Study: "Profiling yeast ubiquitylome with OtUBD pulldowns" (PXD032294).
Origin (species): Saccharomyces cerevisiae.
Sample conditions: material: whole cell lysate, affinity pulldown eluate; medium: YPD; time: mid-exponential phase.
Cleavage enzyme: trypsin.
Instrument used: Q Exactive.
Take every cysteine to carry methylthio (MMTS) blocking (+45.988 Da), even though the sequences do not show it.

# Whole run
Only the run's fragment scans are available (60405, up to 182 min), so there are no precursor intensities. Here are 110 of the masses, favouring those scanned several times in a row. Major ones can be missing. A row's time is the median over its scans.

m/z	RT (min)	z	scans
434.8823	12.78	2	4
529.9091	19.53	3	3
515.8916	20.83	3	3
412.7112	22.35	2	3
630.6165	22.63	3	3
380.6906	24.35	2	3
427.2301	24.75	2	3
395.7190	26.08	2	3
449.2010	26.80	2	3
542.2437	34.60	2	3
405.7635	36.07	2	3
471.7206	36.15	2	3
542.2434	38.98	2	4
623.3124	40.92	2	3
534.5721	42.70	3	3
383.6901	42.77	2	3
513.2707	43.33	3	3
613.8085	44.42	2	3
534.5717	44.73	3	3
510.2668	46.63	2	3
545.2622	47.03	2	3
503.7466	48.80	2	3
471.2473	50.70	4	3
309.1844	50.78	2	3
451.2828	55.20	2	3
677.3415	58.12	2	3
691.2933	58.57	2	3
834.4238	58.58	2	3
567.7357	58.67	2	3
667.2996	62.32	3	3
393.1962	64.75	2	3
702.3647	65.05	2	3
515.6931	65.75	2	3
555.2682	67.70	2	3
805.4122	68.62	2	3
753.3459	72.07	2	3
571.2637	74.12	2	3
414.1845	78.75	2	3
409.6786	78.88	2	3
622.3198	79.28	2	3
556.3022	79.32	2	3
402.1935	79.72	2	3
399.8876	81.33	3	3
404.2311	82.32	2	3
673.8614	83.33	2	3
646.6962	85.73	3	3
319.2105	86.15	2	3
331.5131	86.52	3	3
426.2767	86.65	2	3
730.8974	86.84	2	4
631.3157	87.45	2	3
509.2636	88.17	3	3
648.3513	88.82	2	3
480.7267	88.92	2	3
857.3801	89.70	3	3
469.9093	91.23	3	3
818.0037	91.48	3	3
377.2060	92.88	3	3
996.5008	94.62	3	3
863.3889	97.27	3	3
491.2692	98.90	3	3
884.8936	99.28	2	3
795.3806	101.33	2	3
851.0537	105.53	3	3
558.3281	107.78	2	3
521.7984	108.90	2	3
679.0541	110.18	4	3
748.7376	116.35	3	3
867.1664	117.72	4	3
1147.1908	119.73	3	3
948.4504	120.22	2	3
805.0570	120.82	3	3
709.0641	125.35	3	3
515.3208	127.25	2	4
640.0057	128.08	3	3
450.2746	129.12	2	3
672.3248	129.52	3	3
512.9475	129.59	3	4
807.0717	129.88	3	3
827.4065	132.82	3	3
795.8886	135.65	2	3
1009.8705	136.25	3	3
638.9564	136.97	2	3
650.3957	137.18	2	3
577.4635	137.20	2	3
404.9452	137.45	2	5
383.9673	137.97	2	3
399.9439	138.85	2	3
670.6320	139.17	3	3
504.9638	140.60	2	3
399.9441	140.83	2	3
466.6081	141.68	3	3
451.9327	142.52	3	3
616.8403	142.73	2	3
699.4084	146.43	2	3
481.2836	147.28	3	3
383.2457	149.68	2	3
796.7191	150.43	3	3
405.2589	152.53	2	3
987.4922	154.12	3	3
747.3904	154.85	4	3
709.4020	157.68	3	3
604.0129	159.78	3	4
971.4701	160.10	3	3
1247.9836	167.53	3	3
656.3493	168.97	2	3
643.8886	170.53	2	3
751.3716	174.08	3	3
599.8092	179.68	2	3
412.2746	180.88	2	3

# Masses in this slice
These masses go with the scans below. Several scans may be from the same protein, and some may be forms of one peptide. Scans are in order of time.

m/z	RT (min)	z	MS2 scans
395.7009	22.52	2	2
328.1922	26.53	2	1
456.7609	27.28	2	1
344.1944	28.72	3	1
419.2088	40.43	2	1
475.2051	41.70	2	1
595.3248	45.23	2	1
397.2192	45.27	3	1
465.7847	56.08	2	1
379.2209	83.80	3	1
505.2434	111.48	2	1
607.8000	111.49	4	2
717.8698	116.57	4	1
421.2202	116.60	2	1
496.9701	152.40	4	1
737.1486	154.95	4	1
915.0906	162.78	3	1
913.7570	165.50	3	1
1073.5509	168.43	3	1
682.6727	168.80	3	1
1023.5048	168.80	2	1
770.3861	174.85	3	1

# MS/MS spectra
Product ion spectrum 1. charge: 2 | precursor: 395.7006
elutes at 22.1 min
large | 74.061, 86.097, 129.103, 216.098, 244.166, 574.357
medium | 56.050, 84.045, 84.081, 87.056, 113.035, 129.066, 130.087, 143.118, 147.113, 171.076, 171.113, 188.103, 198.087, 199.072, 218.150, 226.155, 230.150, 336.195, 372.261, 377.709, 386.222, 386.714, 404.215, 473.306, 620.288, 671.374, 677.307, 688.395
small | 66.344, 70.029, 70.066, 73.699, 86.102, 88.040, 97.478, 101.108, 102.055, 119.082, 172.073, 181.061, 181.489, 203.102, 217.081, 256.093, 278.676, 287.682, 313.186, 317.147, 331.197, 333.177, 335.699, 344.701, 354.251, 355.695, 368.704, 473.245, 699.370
Match: LGSEADAK (99%)
Source protein: Fatty acid synthase subunit alpha (FAS2, P19097)
Peak labels:
- E-H2O immonium, 84.045
- K-NH3 immonium, 84.081
- L/I immonium, 86.097
- D immonium, 88.040
- K immonium, 101.108
- E immonium, 102.055
- y1-H2O, 129.103
- y1-NH3, 130.087
- a2, 143.118
- y1, 147.113
- b2, 171.113
- y2, 218.150
- a3, 230.150
- y3, 333.177
- y4, 404.215
- y6, 620.288
- y7, 677.307

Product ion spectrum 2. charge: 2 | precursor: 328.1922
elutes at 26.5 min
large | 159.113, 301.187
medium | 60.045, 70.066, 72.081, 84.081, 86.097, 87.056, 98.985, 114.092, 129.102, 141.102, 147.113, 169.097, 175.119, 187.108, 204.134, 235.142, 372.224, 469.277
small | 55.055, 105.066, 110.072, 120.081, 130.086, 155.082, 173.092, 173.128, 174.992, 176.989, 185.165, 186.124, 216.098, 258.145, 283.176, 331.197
Match: SVPAPGK (99%)
Source protein: Fatty acid synthase subunit alpha (FAS2, P19097)
Peak labels:
- a1, 60.045
- P immonium, 70.066
- V immonium, 72.081
- K-NH3 immonium, 84.081
- y1-H2O, 129.102
- y1-NH3, 130.086
- y1, 147.113
- int. PG, 155.082
- a2, 159.113
- b2-H2O, 169.097
- y2-H2O, 186.124
- b2, 187.108
- y2, 204.134
- y5 2+, 235.142
- y3-H2O, 283.176
- y3, 301.187
- y4, 372.224
- y5, 469.277

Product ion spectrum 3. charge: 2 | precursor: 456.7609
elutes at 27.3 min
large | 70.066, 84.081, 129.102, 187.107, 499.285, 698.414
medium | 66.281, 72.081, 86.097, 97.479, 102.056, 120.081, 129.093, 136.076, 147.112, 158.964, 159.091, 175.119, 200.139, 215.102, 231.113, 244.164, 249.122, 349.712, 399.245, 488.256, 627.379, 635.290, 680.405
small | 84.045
Match: DVAKPTGPK (99%)
Source protein: Fatty acid synthase subunit alpha (FAS2, P19097)
Peak labels:
- P immonium, 70.066
- V immonium, 72.081
- K-NH3 immonium, 84.081
- y1-H2O, 129.102
- y1, 147.112
- a2, 187.107
- int. AK, 200.139
- b2, 215.102
- y2, 244.164
- y7 2+, 349.712
- y8 2+, 399.245
- y5, 499.285
- y6, 627.379
- y7-H2O, 680.405
- y7, 698.414

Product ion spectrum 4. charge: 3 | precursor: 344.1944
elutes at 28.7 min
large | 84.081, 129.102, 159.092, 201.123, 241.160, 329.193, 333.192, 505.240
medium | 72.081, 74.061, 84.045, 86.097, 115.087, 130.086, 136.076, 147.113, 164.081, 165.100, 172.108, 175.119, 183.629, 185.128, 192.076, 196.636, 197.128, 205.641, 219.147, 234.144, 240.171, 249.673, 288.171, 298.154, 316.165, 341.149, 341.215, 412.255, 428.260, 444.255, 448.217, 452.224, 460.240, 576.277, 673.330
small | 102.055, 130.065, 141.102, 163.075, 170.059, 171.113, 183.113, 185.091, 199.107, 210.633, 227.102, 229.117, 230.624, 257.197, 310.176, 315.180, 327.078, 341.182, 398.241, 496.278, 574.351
Match: KKTPAGDWK (99%)
Source protein: Fatty acid synthase subunit alpha (FAS2, P19097)
Peak labels:
- y1 2+, 74.061
- K-NH3 immonium, 84.081
- b2 2+, 129.102
- y1-NH3, 130.086
- y1, 147.113
- W immonium, 159.092
- b3-NH3 2+, 171.113
- b4-H2O 2+, 219.147
- b2-NH3, 240.171
- b2, 257.197
- y2-H2O, 315.180
- y2-NH3, 316.165
- y2, 333.192
- b7-NH3 2+, 341.182
- b3-NH3, 341.215
- int. KTPA, 398.241
- y3, 448.217
- y4, 505.240
- y5, 576.277
- y6, 673.330

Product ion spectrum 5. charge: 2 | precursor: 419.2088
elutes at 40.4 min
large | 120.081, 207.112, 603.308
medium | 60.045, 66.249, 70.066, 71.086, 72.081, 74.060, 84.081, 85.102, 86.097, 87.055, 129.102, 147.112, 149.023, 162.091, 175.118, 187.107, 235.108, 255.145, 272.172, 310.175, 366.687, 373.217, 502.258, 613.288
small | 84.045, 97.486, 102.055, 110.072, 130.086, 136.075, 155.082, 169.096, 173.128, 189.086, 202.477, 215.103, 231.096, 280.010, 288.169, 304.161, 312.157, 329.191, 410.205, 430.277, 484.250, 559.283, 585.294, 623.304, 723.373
Match: SFTETPR (99%)
Source protein: ER-retained PMA1-suppressing protein 1 (EPS1, P40557)
Peak labels:
- a1, 60.045
- P immonium, 70.066
- T immonium, 74.060
- E-H2O immonium, 84.045
- E immonium, 102.055
- F immonium, 120.081
- y1, 175.118
- a2, 207.112
- int. TE, 231.096
- b2, 235.108
- y2-NH3, 255.145
- y2, 272.172
- y6-H2O 2+, 366.687
- y3, 373.217
- precursor-H2O 2+, 410.205
- y4-H2O, 484.250
- y4, 502.258
- y5-H2O, 585.294
- y5, 603.308

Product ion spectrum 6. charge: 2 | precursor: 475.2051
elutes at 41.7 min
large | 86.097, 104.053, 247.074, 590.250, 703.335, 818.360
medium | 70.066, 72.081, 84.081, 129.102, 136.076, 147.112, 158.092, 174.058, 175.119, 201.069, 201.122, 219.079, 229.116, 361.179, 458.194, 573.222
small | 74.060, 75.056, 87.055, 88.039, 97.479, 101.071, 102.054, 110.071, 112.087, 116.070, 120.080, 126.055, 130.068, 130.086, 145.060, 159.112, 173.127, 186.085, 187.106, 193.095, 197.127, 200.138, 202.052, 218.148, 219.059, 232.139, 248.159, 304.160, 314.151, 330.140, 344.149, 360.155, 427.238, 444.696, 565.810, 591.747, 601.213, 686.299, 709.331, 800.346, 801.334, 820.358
Match: MDLDNGER (99%)
Source protein: Fatty acid synthase subunit alpha (FAS2, P19097)
Peak labels:
- L/I immonium, 86.097
- N immonium, 87.055
- D immonium, 88.039
- E immonium, 102.054
- M immonium, 104.053
- R-NH3 immonium, 112.087
- y1-NH3, 158.092
- y1, 175.119
- int. DL-CO, 201.122
- a2, 219.079
- int. DL, 229.116
- b2, 247.074
- y2, 304.160
- b3, 360.155
- y3, 361.179
- y4-NH3, 458.194
- y5-NH3, 573.222
- y5, 590.250
- y6, 703.335
- y7-H2O, 800.346
- y7-NH3, 801.334
- y7, 818.360

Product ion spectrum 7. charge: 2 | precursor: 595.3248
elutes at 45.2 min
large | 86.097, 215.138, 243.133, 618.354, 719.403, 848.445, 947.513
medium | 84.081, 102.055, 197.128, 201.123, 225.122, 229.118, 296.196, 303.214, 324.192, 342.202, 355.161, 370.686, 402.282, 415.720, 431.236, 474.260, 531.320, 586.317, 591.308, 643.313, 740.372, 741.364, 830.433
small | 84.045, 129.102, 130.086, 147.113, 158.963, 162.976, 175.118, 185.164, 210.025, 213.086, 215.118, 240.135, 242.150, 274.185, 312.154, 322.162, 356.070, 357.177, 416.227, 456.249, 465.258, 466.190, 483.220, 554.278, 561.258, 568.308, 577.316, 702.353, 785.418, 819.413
Match: ELVETSEVRK (99%)
Source protein: Fatty acid synthase subunit alpha (FAS2, P19097)
Peak labels:
- E-H2O immonium, 84.045
- K-NH3 immonium, 84.081
- L/I immonium, 86.097
- a1, 102.055
- y1-H2O, 129.102
- y1-NH3, 130.086
- y1, 147.113
- int. VE-CO, 201.123
- a2, 215.138
- b2-H2O, 225.122
- int. VE, 229.118
- b2, 243.133
- y2, 303.214
- b3-H2O, 324.192
- b3, 342.202
- y3, 402.282
- y7-H2O 2+, 415.720
- y8-H2O 2+, 465.258
- y8 2+, 474.260
- y4, 531.320
- b5-H2O, 554.278
- precursor-H2O 2+, 586.317
- y5, 618.354
- y6, 719.403
- y7-H2O, 830.433
- y7, 848.445
- y8, 947.513

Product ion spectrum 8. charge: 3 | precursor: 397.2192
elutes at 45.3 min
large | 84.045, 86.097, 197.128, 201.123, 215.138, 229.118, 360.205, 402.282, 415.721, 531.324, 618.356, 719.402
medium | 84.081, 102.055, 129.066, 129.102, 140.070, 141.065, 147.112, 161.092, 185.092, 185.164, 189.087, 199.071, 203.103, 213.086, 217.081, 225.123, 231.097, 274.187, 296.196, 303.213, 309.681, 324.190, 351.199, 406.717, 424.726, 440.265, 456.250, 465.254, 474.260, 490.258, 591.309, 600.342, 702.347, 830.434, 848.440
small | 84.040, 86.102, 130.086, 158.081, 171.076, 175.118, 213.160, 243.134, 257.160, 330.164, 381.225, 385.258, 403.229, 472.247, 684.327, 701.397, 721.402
Same neutral mass as scan 7, at another charge and at about the same time. Recurring here: scan 7's y1, y2, y3, y4, y5, y6, y7 and y8 2+.
Match: ELVETSEVRK (99%)
Source protein: Fatty acid synthase subunit alpha (FAS2, P19097)
Peak labels:
- E-H2O immonium, 84.045
- K-NH3 immonium, 84.081
- L/I immonium, 86.097
- a1, 102.055
- y1-H2O, 129.102
- y1-NH3, 130.086
- y1, 147.112
- int. TS-CO, 161.092
- int. TS-H2O, 171.076
- int. LV-CO, 185.164
- int. TS, 189.087
- int. SE-H2O, 199.071
- int. VE-CO, 201.123
- int. ET-CO, 203.103
- int. ET-H2O, 213.086
- int. LV, 213.160
- a2, 215.138
- int. SE, 217.081
- b2-H2O, 225.123
- int. VE, 229.118
- int. ET, 231.097
- b2, 243.134
- y4-H2O 2+, 257.160
- y2, 303.213
- y5 2+, 309.681
- b3-H2O, 324.190
- int. VET, 330.164
- y6-H2O 2+, 351.199
- y6 2+, 360.205
- y3-NH3, 385.258
- y3, 402.282
- y7-H2O 2+, 415.721
- y7 2+, 424.726
- y8-H2O 2+, 465.254
- int. SEVR, 472.247
- y8 2+, 474.260
- y4, 531.324
- y5-H2O, 600.342
- y5, 618.356
- y6-H2O, 701.397
- y6, 719.402
- y7-H2O, 830.434
- y7, 848.440

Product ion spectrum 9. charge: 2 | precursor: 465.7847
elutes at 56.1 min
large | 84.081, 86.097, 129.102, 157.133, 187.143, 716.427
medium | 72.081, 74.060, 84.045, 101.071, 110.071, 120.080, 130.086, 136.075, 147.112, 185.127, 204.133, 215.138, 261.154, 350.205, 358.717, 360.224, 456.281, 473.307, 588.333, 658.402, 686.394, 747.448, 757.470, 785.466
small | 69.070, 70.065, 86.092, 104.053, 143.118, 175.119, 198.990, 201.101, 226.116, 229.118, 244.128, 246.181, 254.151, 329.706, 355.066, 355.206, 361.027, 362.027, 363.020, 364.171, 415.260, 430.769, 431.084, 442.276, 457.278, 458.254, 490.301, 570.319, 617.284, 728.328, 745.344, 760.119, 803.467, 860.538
Match: TIKDLVGGK (99%)
Source protein: Fatty acid synthase subunit alpha (FAS2, P19097)
Peak labels:
- V immonium, 72.081
- a1, 74.060
- K-NH3 immonium, 84.081
- L/I immonium, 86.097
- y1-H2O, 129.102
- y1-NH3, 130.086
- y1, 147.112
- a2, 187.143
- y2, 204.133
- b2, 215.138
- int. DL, 229.118
- y3-NH3, 244.128
- y3, 261.154
- y7-NH3 2+, 350.205
- y7 2+, 358.717
- y4, 360.224
- y8 2+, 415.260
- y5-NH3, 456.281
- b4, 458.254
- y5, 473.307
- y6-H2O, 570.319
- y6, 588.333
- y7, 716.427

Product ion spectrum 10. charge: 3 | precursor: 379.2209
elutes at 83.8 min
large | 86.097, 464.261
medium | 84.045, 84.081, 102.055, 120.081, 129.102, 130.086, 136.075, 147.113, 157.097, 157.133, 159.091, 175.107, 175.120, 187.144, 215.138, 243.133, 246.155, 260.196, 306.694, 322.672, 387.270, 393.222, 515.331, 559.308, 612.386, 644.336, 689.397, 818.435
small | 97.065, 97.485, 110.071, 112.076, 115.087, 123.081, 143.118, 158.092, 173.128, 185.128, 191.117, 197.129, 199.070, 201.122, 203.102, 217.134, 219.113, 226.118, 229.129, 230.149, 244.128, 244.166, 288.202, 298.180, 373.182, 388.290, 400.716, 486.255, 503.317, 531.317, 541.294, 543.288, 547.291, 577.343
Match: TKESLIAFAR (99%)
Source protein: ER-retained PMA1-suppressing protein 1 (EPS1, P40557)
Peak labels:
- E-H2O immonium, 84.045
- K-NH3 immonium, 84.081
- L/I immonium, 86.097
- E immonium, 102.055
- F immonium, 120.081
- int. IA-CO, 157.133
- y1-NH3, 158.092
- int. SL-CO, 173.128
- y1, 175.120
- int. IA, 185.128
- int. AF-CO, 191.117
- int. SL, 201.122
- int. AF, 219.113
- y2-NH3, 229.129
- b2, 230.149
- y2, 246.155
- y3, 393.222
- y4, 464.261
- b5-H2O, 541.294
- b5, 559.308
- y5, 577.343

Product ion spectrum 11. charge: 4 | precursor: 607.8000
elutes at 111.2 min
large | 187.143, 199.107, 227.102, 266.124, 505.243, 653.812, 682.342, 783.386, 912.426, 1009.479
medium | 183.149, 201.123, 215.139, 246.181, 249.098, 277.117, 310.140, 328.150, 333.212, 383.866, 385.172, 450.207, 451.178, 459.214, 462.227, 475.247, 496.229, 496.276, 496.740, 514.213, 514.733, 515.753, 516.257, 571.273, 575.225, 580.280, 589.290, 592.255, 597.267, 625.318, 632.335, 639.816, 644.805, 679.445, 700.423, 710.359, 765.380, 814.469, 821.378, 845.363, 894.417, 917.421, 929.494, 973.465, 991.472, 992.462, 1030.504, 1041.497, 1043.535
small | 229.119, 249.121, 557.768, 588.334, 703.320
Match: HQHGDKVDIFEIPETGEYSVK (99%)
Source protein: Fatty acid synthase subunit alpha (FAS2, P19097)
Peak labels:
- int. PE-CO, 199.107
- int. DI-CO, 201.123
- int. PE, 227.102
- int. DI, 229.119
- y2, 246.181
- b2-NH3, 249.098
- int. FE-CO, 249.121
- b2, 266.124
- int. FE, 277.117
- int. PET-H2O, 310.140
- int. PET, 328.150
- y3, 333.212
- b3-H2O, 385.172
- b8-H2O 2+, 450.207
- int. TGEY, 451.178
- b8 2+, 459.214
- y4, 496.276
- y9 2+, 505.243
- int. PETGE, 514.213
- b9 2+, 515.753
- b9 2+ 13C, 516.257
- b5, 575.225
- b10-H2O 2+, 580.280
- b10 2+, 589.290
- y5, 625.318
- b11-H2O 2+, 644.805
- b11 2+, 653.812
- y6, 682.342
- b6, 703.320
- b12 2+, 710.359
- y7-H2O, 765.380
- y7, 783.386
- y8-H2O, 894.417
- y8, 912.426
- b8, 917.421
- y9-H2O, 991.472
- y9-NH3, 992.462
- y9, 1009.479
- b9, 1030.504

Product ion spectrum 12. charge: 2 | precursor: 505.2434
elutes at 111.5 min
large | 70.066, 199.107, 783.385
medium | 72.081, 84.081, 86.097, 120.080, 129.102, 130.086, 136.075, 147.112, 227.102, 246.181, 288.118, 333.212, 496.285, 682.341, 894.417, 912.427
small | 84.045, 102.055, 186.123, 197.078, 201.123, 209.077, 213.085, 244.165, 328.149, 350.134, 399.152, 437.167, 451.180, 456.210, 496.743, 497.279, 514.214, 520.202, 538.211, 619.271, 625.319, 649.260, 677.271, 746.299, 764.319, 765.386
Compared with scan 11, the neutral mass is about 1418.70 Da lighter. Shared peaks include that scan's y2, y3, y5, y6, y7 and y8.
Match: PETGEYSVK (99%)
Source protein: Fatty acid synthase subunit alpha (FAS2, P19097)
Peak labels:
- P immonium, 70.066
- V immonium, 72.081
- E-H2O immonium, 84.045
- K-NH3 immonium, 84.081
- E immonium, 102.055
- y1-H2O, 129.102
- y1-NH3, 130.086
- Y immonium, 136.075
- y1, 147.112
- a2, 199.107
- b2, 227.102
- y2, 246.181
- int. ETG, 288.118
- b3, 328.149
- y3, 333.212
- int. GEY, 350.134
- int. GEYS, 437.167
- int. TGEY, 451.180
- b5, 514.214
- y5, 625.319
- b6, 677.271
- y6, 682.341
- b7-H2O, 746.299
- y7, 783.385
- y8-H2O, 894.417
- y8, 912.427

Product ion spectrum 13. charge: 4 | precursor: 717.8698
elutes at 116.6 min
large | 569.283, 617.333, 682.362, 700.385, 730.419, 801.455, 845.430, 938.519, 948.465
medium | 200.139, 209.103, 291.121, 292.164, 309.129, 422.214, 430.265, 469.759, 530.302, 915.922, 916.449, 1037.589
Match: HGNLFLYKDDSQNANLVHAISLQNR selected as M+1 (80%); alternatively HGNLFLYKDDSQN(deam)ANLVHAISLQNR (5%)
The extra dalton could be deamidation or an isotope peak.
Source protein: Nucleus-vacuole junction protein 2 (NVJ2, Q06833)
Peak labels (best match):
- int. HA, 209.103
- b3-H2O, 291.121
- int. YK, 292.164
- b3, 309.129
- b4, 422.214
- y8 2+, 469.759
- y4, 530.302
- b5, 569.283
- y5, 617.333
- b6, 682.362
- y6, 730.419
- y7, 801.455
- b7, 845.430
- y8, 938.519
- y9, 1037.589

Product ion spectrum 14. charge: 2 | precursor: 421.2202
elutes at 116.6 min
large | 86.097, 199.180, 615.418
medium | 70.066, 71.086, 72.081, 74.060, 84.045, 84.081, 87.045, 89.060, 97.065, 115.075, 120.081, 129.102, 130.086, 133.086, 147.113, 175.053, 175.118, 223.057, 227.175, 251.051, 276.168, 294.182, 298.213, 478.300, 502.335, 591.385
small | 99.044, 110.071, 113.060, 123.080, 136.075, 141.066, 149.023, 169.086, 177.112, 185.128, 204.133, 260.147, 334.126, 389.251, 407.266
Match: TCIAIFK (99%)
Source protein: Nucleus-vacuole junction protein 2 (NVJ2, Q06833)
Peak labels:
- a1, 74.060
- K-NH3 immonium, 84.081
- L/I immonium, 86.097
- F immonium, 120.081
- y1-H2O, 129.102
- y1-NH3, 130.086
- y1, 147.113
- int. IA, 185.128
- a2, 223.057
- b2, 251.051
- y2-H2O, 276.168
- y2, 294.182
- int. IAI, 298.213
- int. CIA, 334.126
- y3-H2O, 389.251
- y3, 407.266
- y4, 478.300
- y5, 591.385

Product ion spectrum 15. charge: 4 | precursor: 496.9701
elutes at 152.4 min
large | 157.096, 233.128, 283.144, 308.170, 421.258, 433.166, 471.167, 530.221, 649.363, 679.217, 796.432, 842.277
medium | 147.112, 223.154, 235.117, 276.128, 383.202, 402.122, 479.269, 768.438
Match: GLHIIDFYSPYCPHCK (99%)
Source protein: ER-retained PMA1-suppressing protein 1 (EPS1, P40557)
Peak labels:
- y1, 147.112
- int. PH, 235.117
- b3, 308.170
- b4, 421.258
- y3, 433.166
- y4, 530.221
- b6, 649.363
- y5, 679.217
- a7, 768.438
- b7, 796.432
- y6, 842.277

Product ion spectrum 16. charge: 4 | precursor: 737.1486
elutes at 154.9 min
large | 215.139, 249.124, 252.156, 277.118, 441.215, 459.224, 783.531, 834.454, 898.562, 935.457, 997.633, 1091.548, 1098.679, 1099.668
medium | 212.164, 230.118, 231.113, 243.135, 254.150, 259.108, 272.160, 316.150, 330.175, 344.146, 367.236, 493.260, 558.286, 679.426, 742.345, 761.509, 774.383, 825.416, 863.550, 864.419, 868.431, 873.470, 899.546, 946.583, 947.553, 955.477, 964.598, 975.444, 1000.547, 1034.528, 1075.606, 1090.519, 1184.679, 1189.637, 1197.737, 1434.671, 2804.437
Match: IAPLRGALATYGLTIDDLGVASFHGTSTK (90%)
Source protein: Fatty acid synthase subunit alpha (FAS2, P19097)
Peak labels:
- int. GLT-H2O, 254.150
- int. GLT, 272.160
- int. IDD, 344.146
- y9-H2O 2+, 459.224
- y5, 493.260
- b7, 679.426
- y15 2+, 774.383
- b9, 863.550
- y8, 864.419
- y9, 935.457
- b10-H2O, 946.583
- b10-NH3, 947.553
- b10, 964.598
- y10, 1034.528
- y11, 1091.548
- b12, 1184.679
- y14, 1434.671

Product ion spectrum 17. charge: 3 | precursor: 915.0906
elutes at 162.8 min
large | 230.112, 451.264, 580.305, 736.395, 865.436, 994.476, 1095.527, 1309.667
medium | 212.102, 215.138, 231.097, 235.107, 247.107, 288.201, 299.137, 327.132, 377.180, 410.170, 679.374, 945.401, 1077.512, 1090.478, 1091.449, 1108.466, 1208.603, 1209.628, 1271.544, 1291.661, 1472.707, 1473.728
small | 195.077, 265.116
Match: TQFSW(kyn)QYYYYTLTEEGVEYLR (85%)
Source protein: Small ribosomal subunit protein eS10B (RPS10B, P46784) (or a close relative)
Peak labels:
- b2-H2O, 212.102
- int. TL, 215.138
- b2, 230.112
- int. TE, 231.097
- int. FS, 235.107
- int. YT-H2O, 247.107
- int. YT, 265.116
- y2, 288.201
- int. YY-CO, 299.137
- int. YY, 327.132
- b3, 377.180
- y3, 451.264
- y4, 580.305
- y5, 679.374
- y6, 736.395
- y7, 865.436
- b7, 945.401
- y8, 994.476
- y9-H2O, 1077.512
- b8-NH3, 1091.449
- y9, 1095.527
- b8, 1108.466
- y10, 1208.603
- y11, 1309.667
- y12, 1472.707

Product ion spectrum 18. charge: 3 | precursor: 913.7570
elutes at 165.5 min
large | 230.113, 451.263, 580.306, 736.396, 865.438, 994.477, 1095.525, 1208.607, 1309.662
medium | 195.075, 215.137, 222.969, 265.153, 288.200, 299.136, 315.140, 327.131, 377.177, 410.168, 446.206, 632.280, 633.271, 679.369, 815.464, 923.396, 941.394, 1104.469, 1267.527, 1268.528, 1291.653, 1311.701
Against scan 17, this peptide measures about 4.00 Da lighter. The peaks in common include scan 17's y4, y5, y6, y7, y8, y9, y10 and y11. Moved by the same mass: that scan's b7 to 941.394, b8 to 1104.469.
Match: TQFSWQYYYYTLTEEGVEYLR (99%)
Source protein: Small ribosomal subunit protein eS10B (RPS10B, P46784) (or a close relative)
Peak labels:
- int. TL, 215.137
- b2, 230.113
- y2, 288.200
- int. YY-CO, 299.136
- int. WQ, 315.140
- int. YY, 327.131
- b3, 377.177
- b4-H2O, 446.206
- y3, 451.263
- y4, 580.306
- b5-H2O, 632.280
- b5-NH3, 633.271
- y5, 679.369
- y6, 736.396
- y7, 865.438
- b7-H2O, 923.396
- b7, 941.394
- y8, 994.477
- y9, 1095.525
- b8, 1104.469
- y10, 1208.607
- b9, 1267.527
- y11-H2O, 1291.653
- y11, 1309.662

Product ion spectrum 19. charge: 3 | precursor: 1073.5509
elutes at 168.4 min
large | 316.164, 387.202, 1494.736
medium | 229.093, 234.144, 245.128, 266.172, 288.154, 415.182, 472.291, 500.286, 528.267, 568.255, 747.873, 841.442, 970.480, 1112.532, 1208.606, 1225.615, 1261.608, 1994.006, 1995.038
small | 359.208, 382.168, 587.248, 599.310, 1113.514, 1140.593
Match: NGGLGWDLDAIIPFAAIPEQGIELEHIDSK (90%)
Source protein: Fatty acid synthase subunit alpha (FAS2, P19097)
Peak labels:
- b3, 229.093
- y2, 234.144
- int. PF, 245.128
- int. PFA, 316.164
- b5-NH3, 382.168
- int. PFAA, 387.202
- int. DLDA, 415.182
- int. PFAAI, 500.286
- b6-NH3, 568.255
- y5, 599.310
- y13 2+, 747.873
- y7, 841.442
- y8, 970.480
- b11, 1112.532
- y10, 1140.593
- b12, 1225.615
- y13, 1494.736
- y18, 1994.006

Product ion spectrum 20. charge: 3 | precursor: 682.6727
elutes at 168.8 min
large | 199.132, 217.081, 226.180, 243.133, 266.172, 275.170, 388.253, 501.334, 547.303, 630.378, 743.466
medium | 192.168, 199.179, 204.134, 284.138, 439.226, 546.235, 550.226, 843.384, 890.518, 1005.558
Match: SESQYLEGFDFLELIAGK (99%)
Source protein: ER-retained PMA1-suppressing protein 1 (EPS1, P40557)
Peak labels:
- y2, 204.134
- b2, 217.081
- int. LE, 243.133
- y3, 275.170
- y4, 388.253
- y5, 501.334
- y6, 630.378
- y7, 743.466
- y9, 1005.558

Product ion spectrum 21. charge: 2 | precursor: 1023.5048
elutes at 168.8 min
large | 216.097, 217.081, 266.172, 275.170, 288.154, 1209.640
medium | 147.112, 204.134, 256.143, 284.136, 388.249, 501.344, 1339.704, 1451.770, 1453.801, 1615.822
The same neutral mass as scan 20, at another charge and at about the same time. The peaks in common include scan 20's b2, y2, y3 and y4.
Match: SESQYLEGFDFLELIAGK (90%)
Source protein: ER-retained PMA1-suppressing protein 1 (EPS1, P40557)
Peak labels:
- y1, 147.112
- y2, 204.134
- int. SQ, 216.097
- b2, 217.081
- y3, 275.170
- y4, 388.249
- y11, 1209.640
- y13, 1451.770

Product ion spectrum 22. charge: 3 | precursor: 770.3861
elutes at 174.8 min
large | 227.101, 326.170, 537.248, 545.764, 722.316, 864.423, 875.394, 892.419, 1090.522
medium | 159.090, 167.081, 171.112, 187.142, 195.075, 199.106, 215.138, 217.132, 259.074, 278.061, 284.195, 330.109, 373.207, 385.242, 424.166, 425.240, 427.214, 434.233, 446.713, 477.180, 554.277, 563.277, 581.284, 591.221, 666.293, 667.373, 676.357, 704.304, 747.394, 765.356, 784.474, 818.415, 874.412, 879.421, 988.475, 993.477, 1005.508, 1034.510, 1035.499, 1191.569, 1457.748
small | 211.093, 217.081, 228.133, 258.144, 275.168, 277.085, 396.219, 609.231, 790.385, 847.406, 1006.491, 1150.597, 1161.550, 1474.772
Match: EM(ox)AFNLLGLLTPEVVELCQK (90%)
Source protein: Fatty acid synthase subunit alpha (FAS2, P19097)
Peak labels:
- int. LG, 171.112
- int. LT-CO, 187.142
- int. TP, 199.106
- int. LT, 215.138
- int. PE, 227.101
- int. NL, 228.133
- y2-NH3, 258.144
- b2-H2O, 259.074
- y2, 275.168
- b2, 277.085
- int. CQ, 278.061
- int. LLG, 284.195
- int. PEV, 326.170
- b3-H2O, 330.109
- int. GLLT, 385.242
- y3, 424.166
- int. PEVV, 425.240
- int. TPEV, 427.214
- b4-H2O, 477.180
- y4, 537.248
- y9 2+, 545.764
- int. PEVVE, 554.277
- b5-H2O, 591.221
- b5, 609.231
- y5, 666.293
- b6-H2O, 704.304
- b6, 722.316
- y6, 765.356
- y7-NH3, 847.406
- y7, 864.423
- b8-H2O, 874.412
- b8-NH3, 875.394
- b8, 892.419
- b9-NH3, 988.475
- y8, 993.477
- b9, 1005.508
- y9, 1090.522
- y10, 1191.569
- y13-NH3, 1457.748
- y13, 1474.772

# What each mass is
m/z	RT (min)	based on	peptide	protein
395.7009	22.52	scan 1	LGSEADAK	FAS2
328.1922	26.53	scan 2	SVPAPGK	FAS2
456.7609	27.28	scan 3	DVAKPTGPK	FAS2
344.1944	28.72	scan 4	KKTPAGDWK	FAS2
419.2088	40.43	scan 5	SFTETPR	EPS1
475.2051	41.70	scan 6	MDLDNGER	FAS2
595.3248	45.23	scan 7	ELVETSEVRK	FAS2
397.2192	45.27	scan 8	ELVETSEVRK	FAS2
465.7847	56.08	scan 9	TIKDLVGGK	FAS2
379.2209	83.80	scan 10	TKESLIAFAR	EPS1
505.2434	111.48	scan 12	PETGEYSVK	FAS2
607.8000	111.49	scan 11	HQHGDKVDIFEIPETGEYSVK	FAS2
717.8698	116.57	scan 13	HGNLFLYKDDSQNANLVHAISLQNR selected as M+1 (uncertain)	NVJ2
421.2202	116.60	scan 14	TCIAIFK	NVJ2
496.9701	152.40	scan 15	GLHIIDFYSPYCPHCK	EPS1
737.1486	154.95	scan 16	IAPLRGALATYGLTIDDLGVASFHGTSTK	FAS2
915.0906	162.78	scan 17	TQFSW(kyn)QYYYYTLTEEGVEYLR	RPS10B (or a close relative)
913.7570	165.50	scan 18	TQFSWQYYYYTLTEEGVEYLR	RPS10B (or a close relative)
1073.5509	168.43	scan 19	NGGLGWDLDAIIPFAAIPEQGIELEHIDSK	FAS2
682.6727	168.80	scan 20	SESQYLEGFDFLELIAGK	EPS1
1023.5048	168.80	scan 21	SESQYLEGFDFLELIAGK	EPS1
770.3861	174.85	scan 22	EM(ox)AFNLLGLLTPEVVELCQK	FAS2

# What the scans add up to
- Scans 1, 2, 3, 4, 6, 7, 8, 9, 11, 12, 16, 19 and 22: 12 peptides of Fatty acid synthase subunit alpha (FAS2, P19097). These scans cover residues 171-179, 277-284, 352-359, 492-500, 642-650, 758-787, 900-919, 946-955, 1146-1166, 1417-1423 and 1519-1547 of its 1887 residues.
- Scans 5, 10, 15, 20 and 21: 4 peptides of ER-retained PMA1-suppressing protein 1 (EPS1, P40557). These scans cover residues 49-64, 122-138 and 156-173 of its 701 residues.
- Scans 13 and 14: 2 peptides of Nucleus-vacuole junction protein 2 (NVJ2, Q06833). These scans cover residues 138-162 and 188-194 of its 770 residues.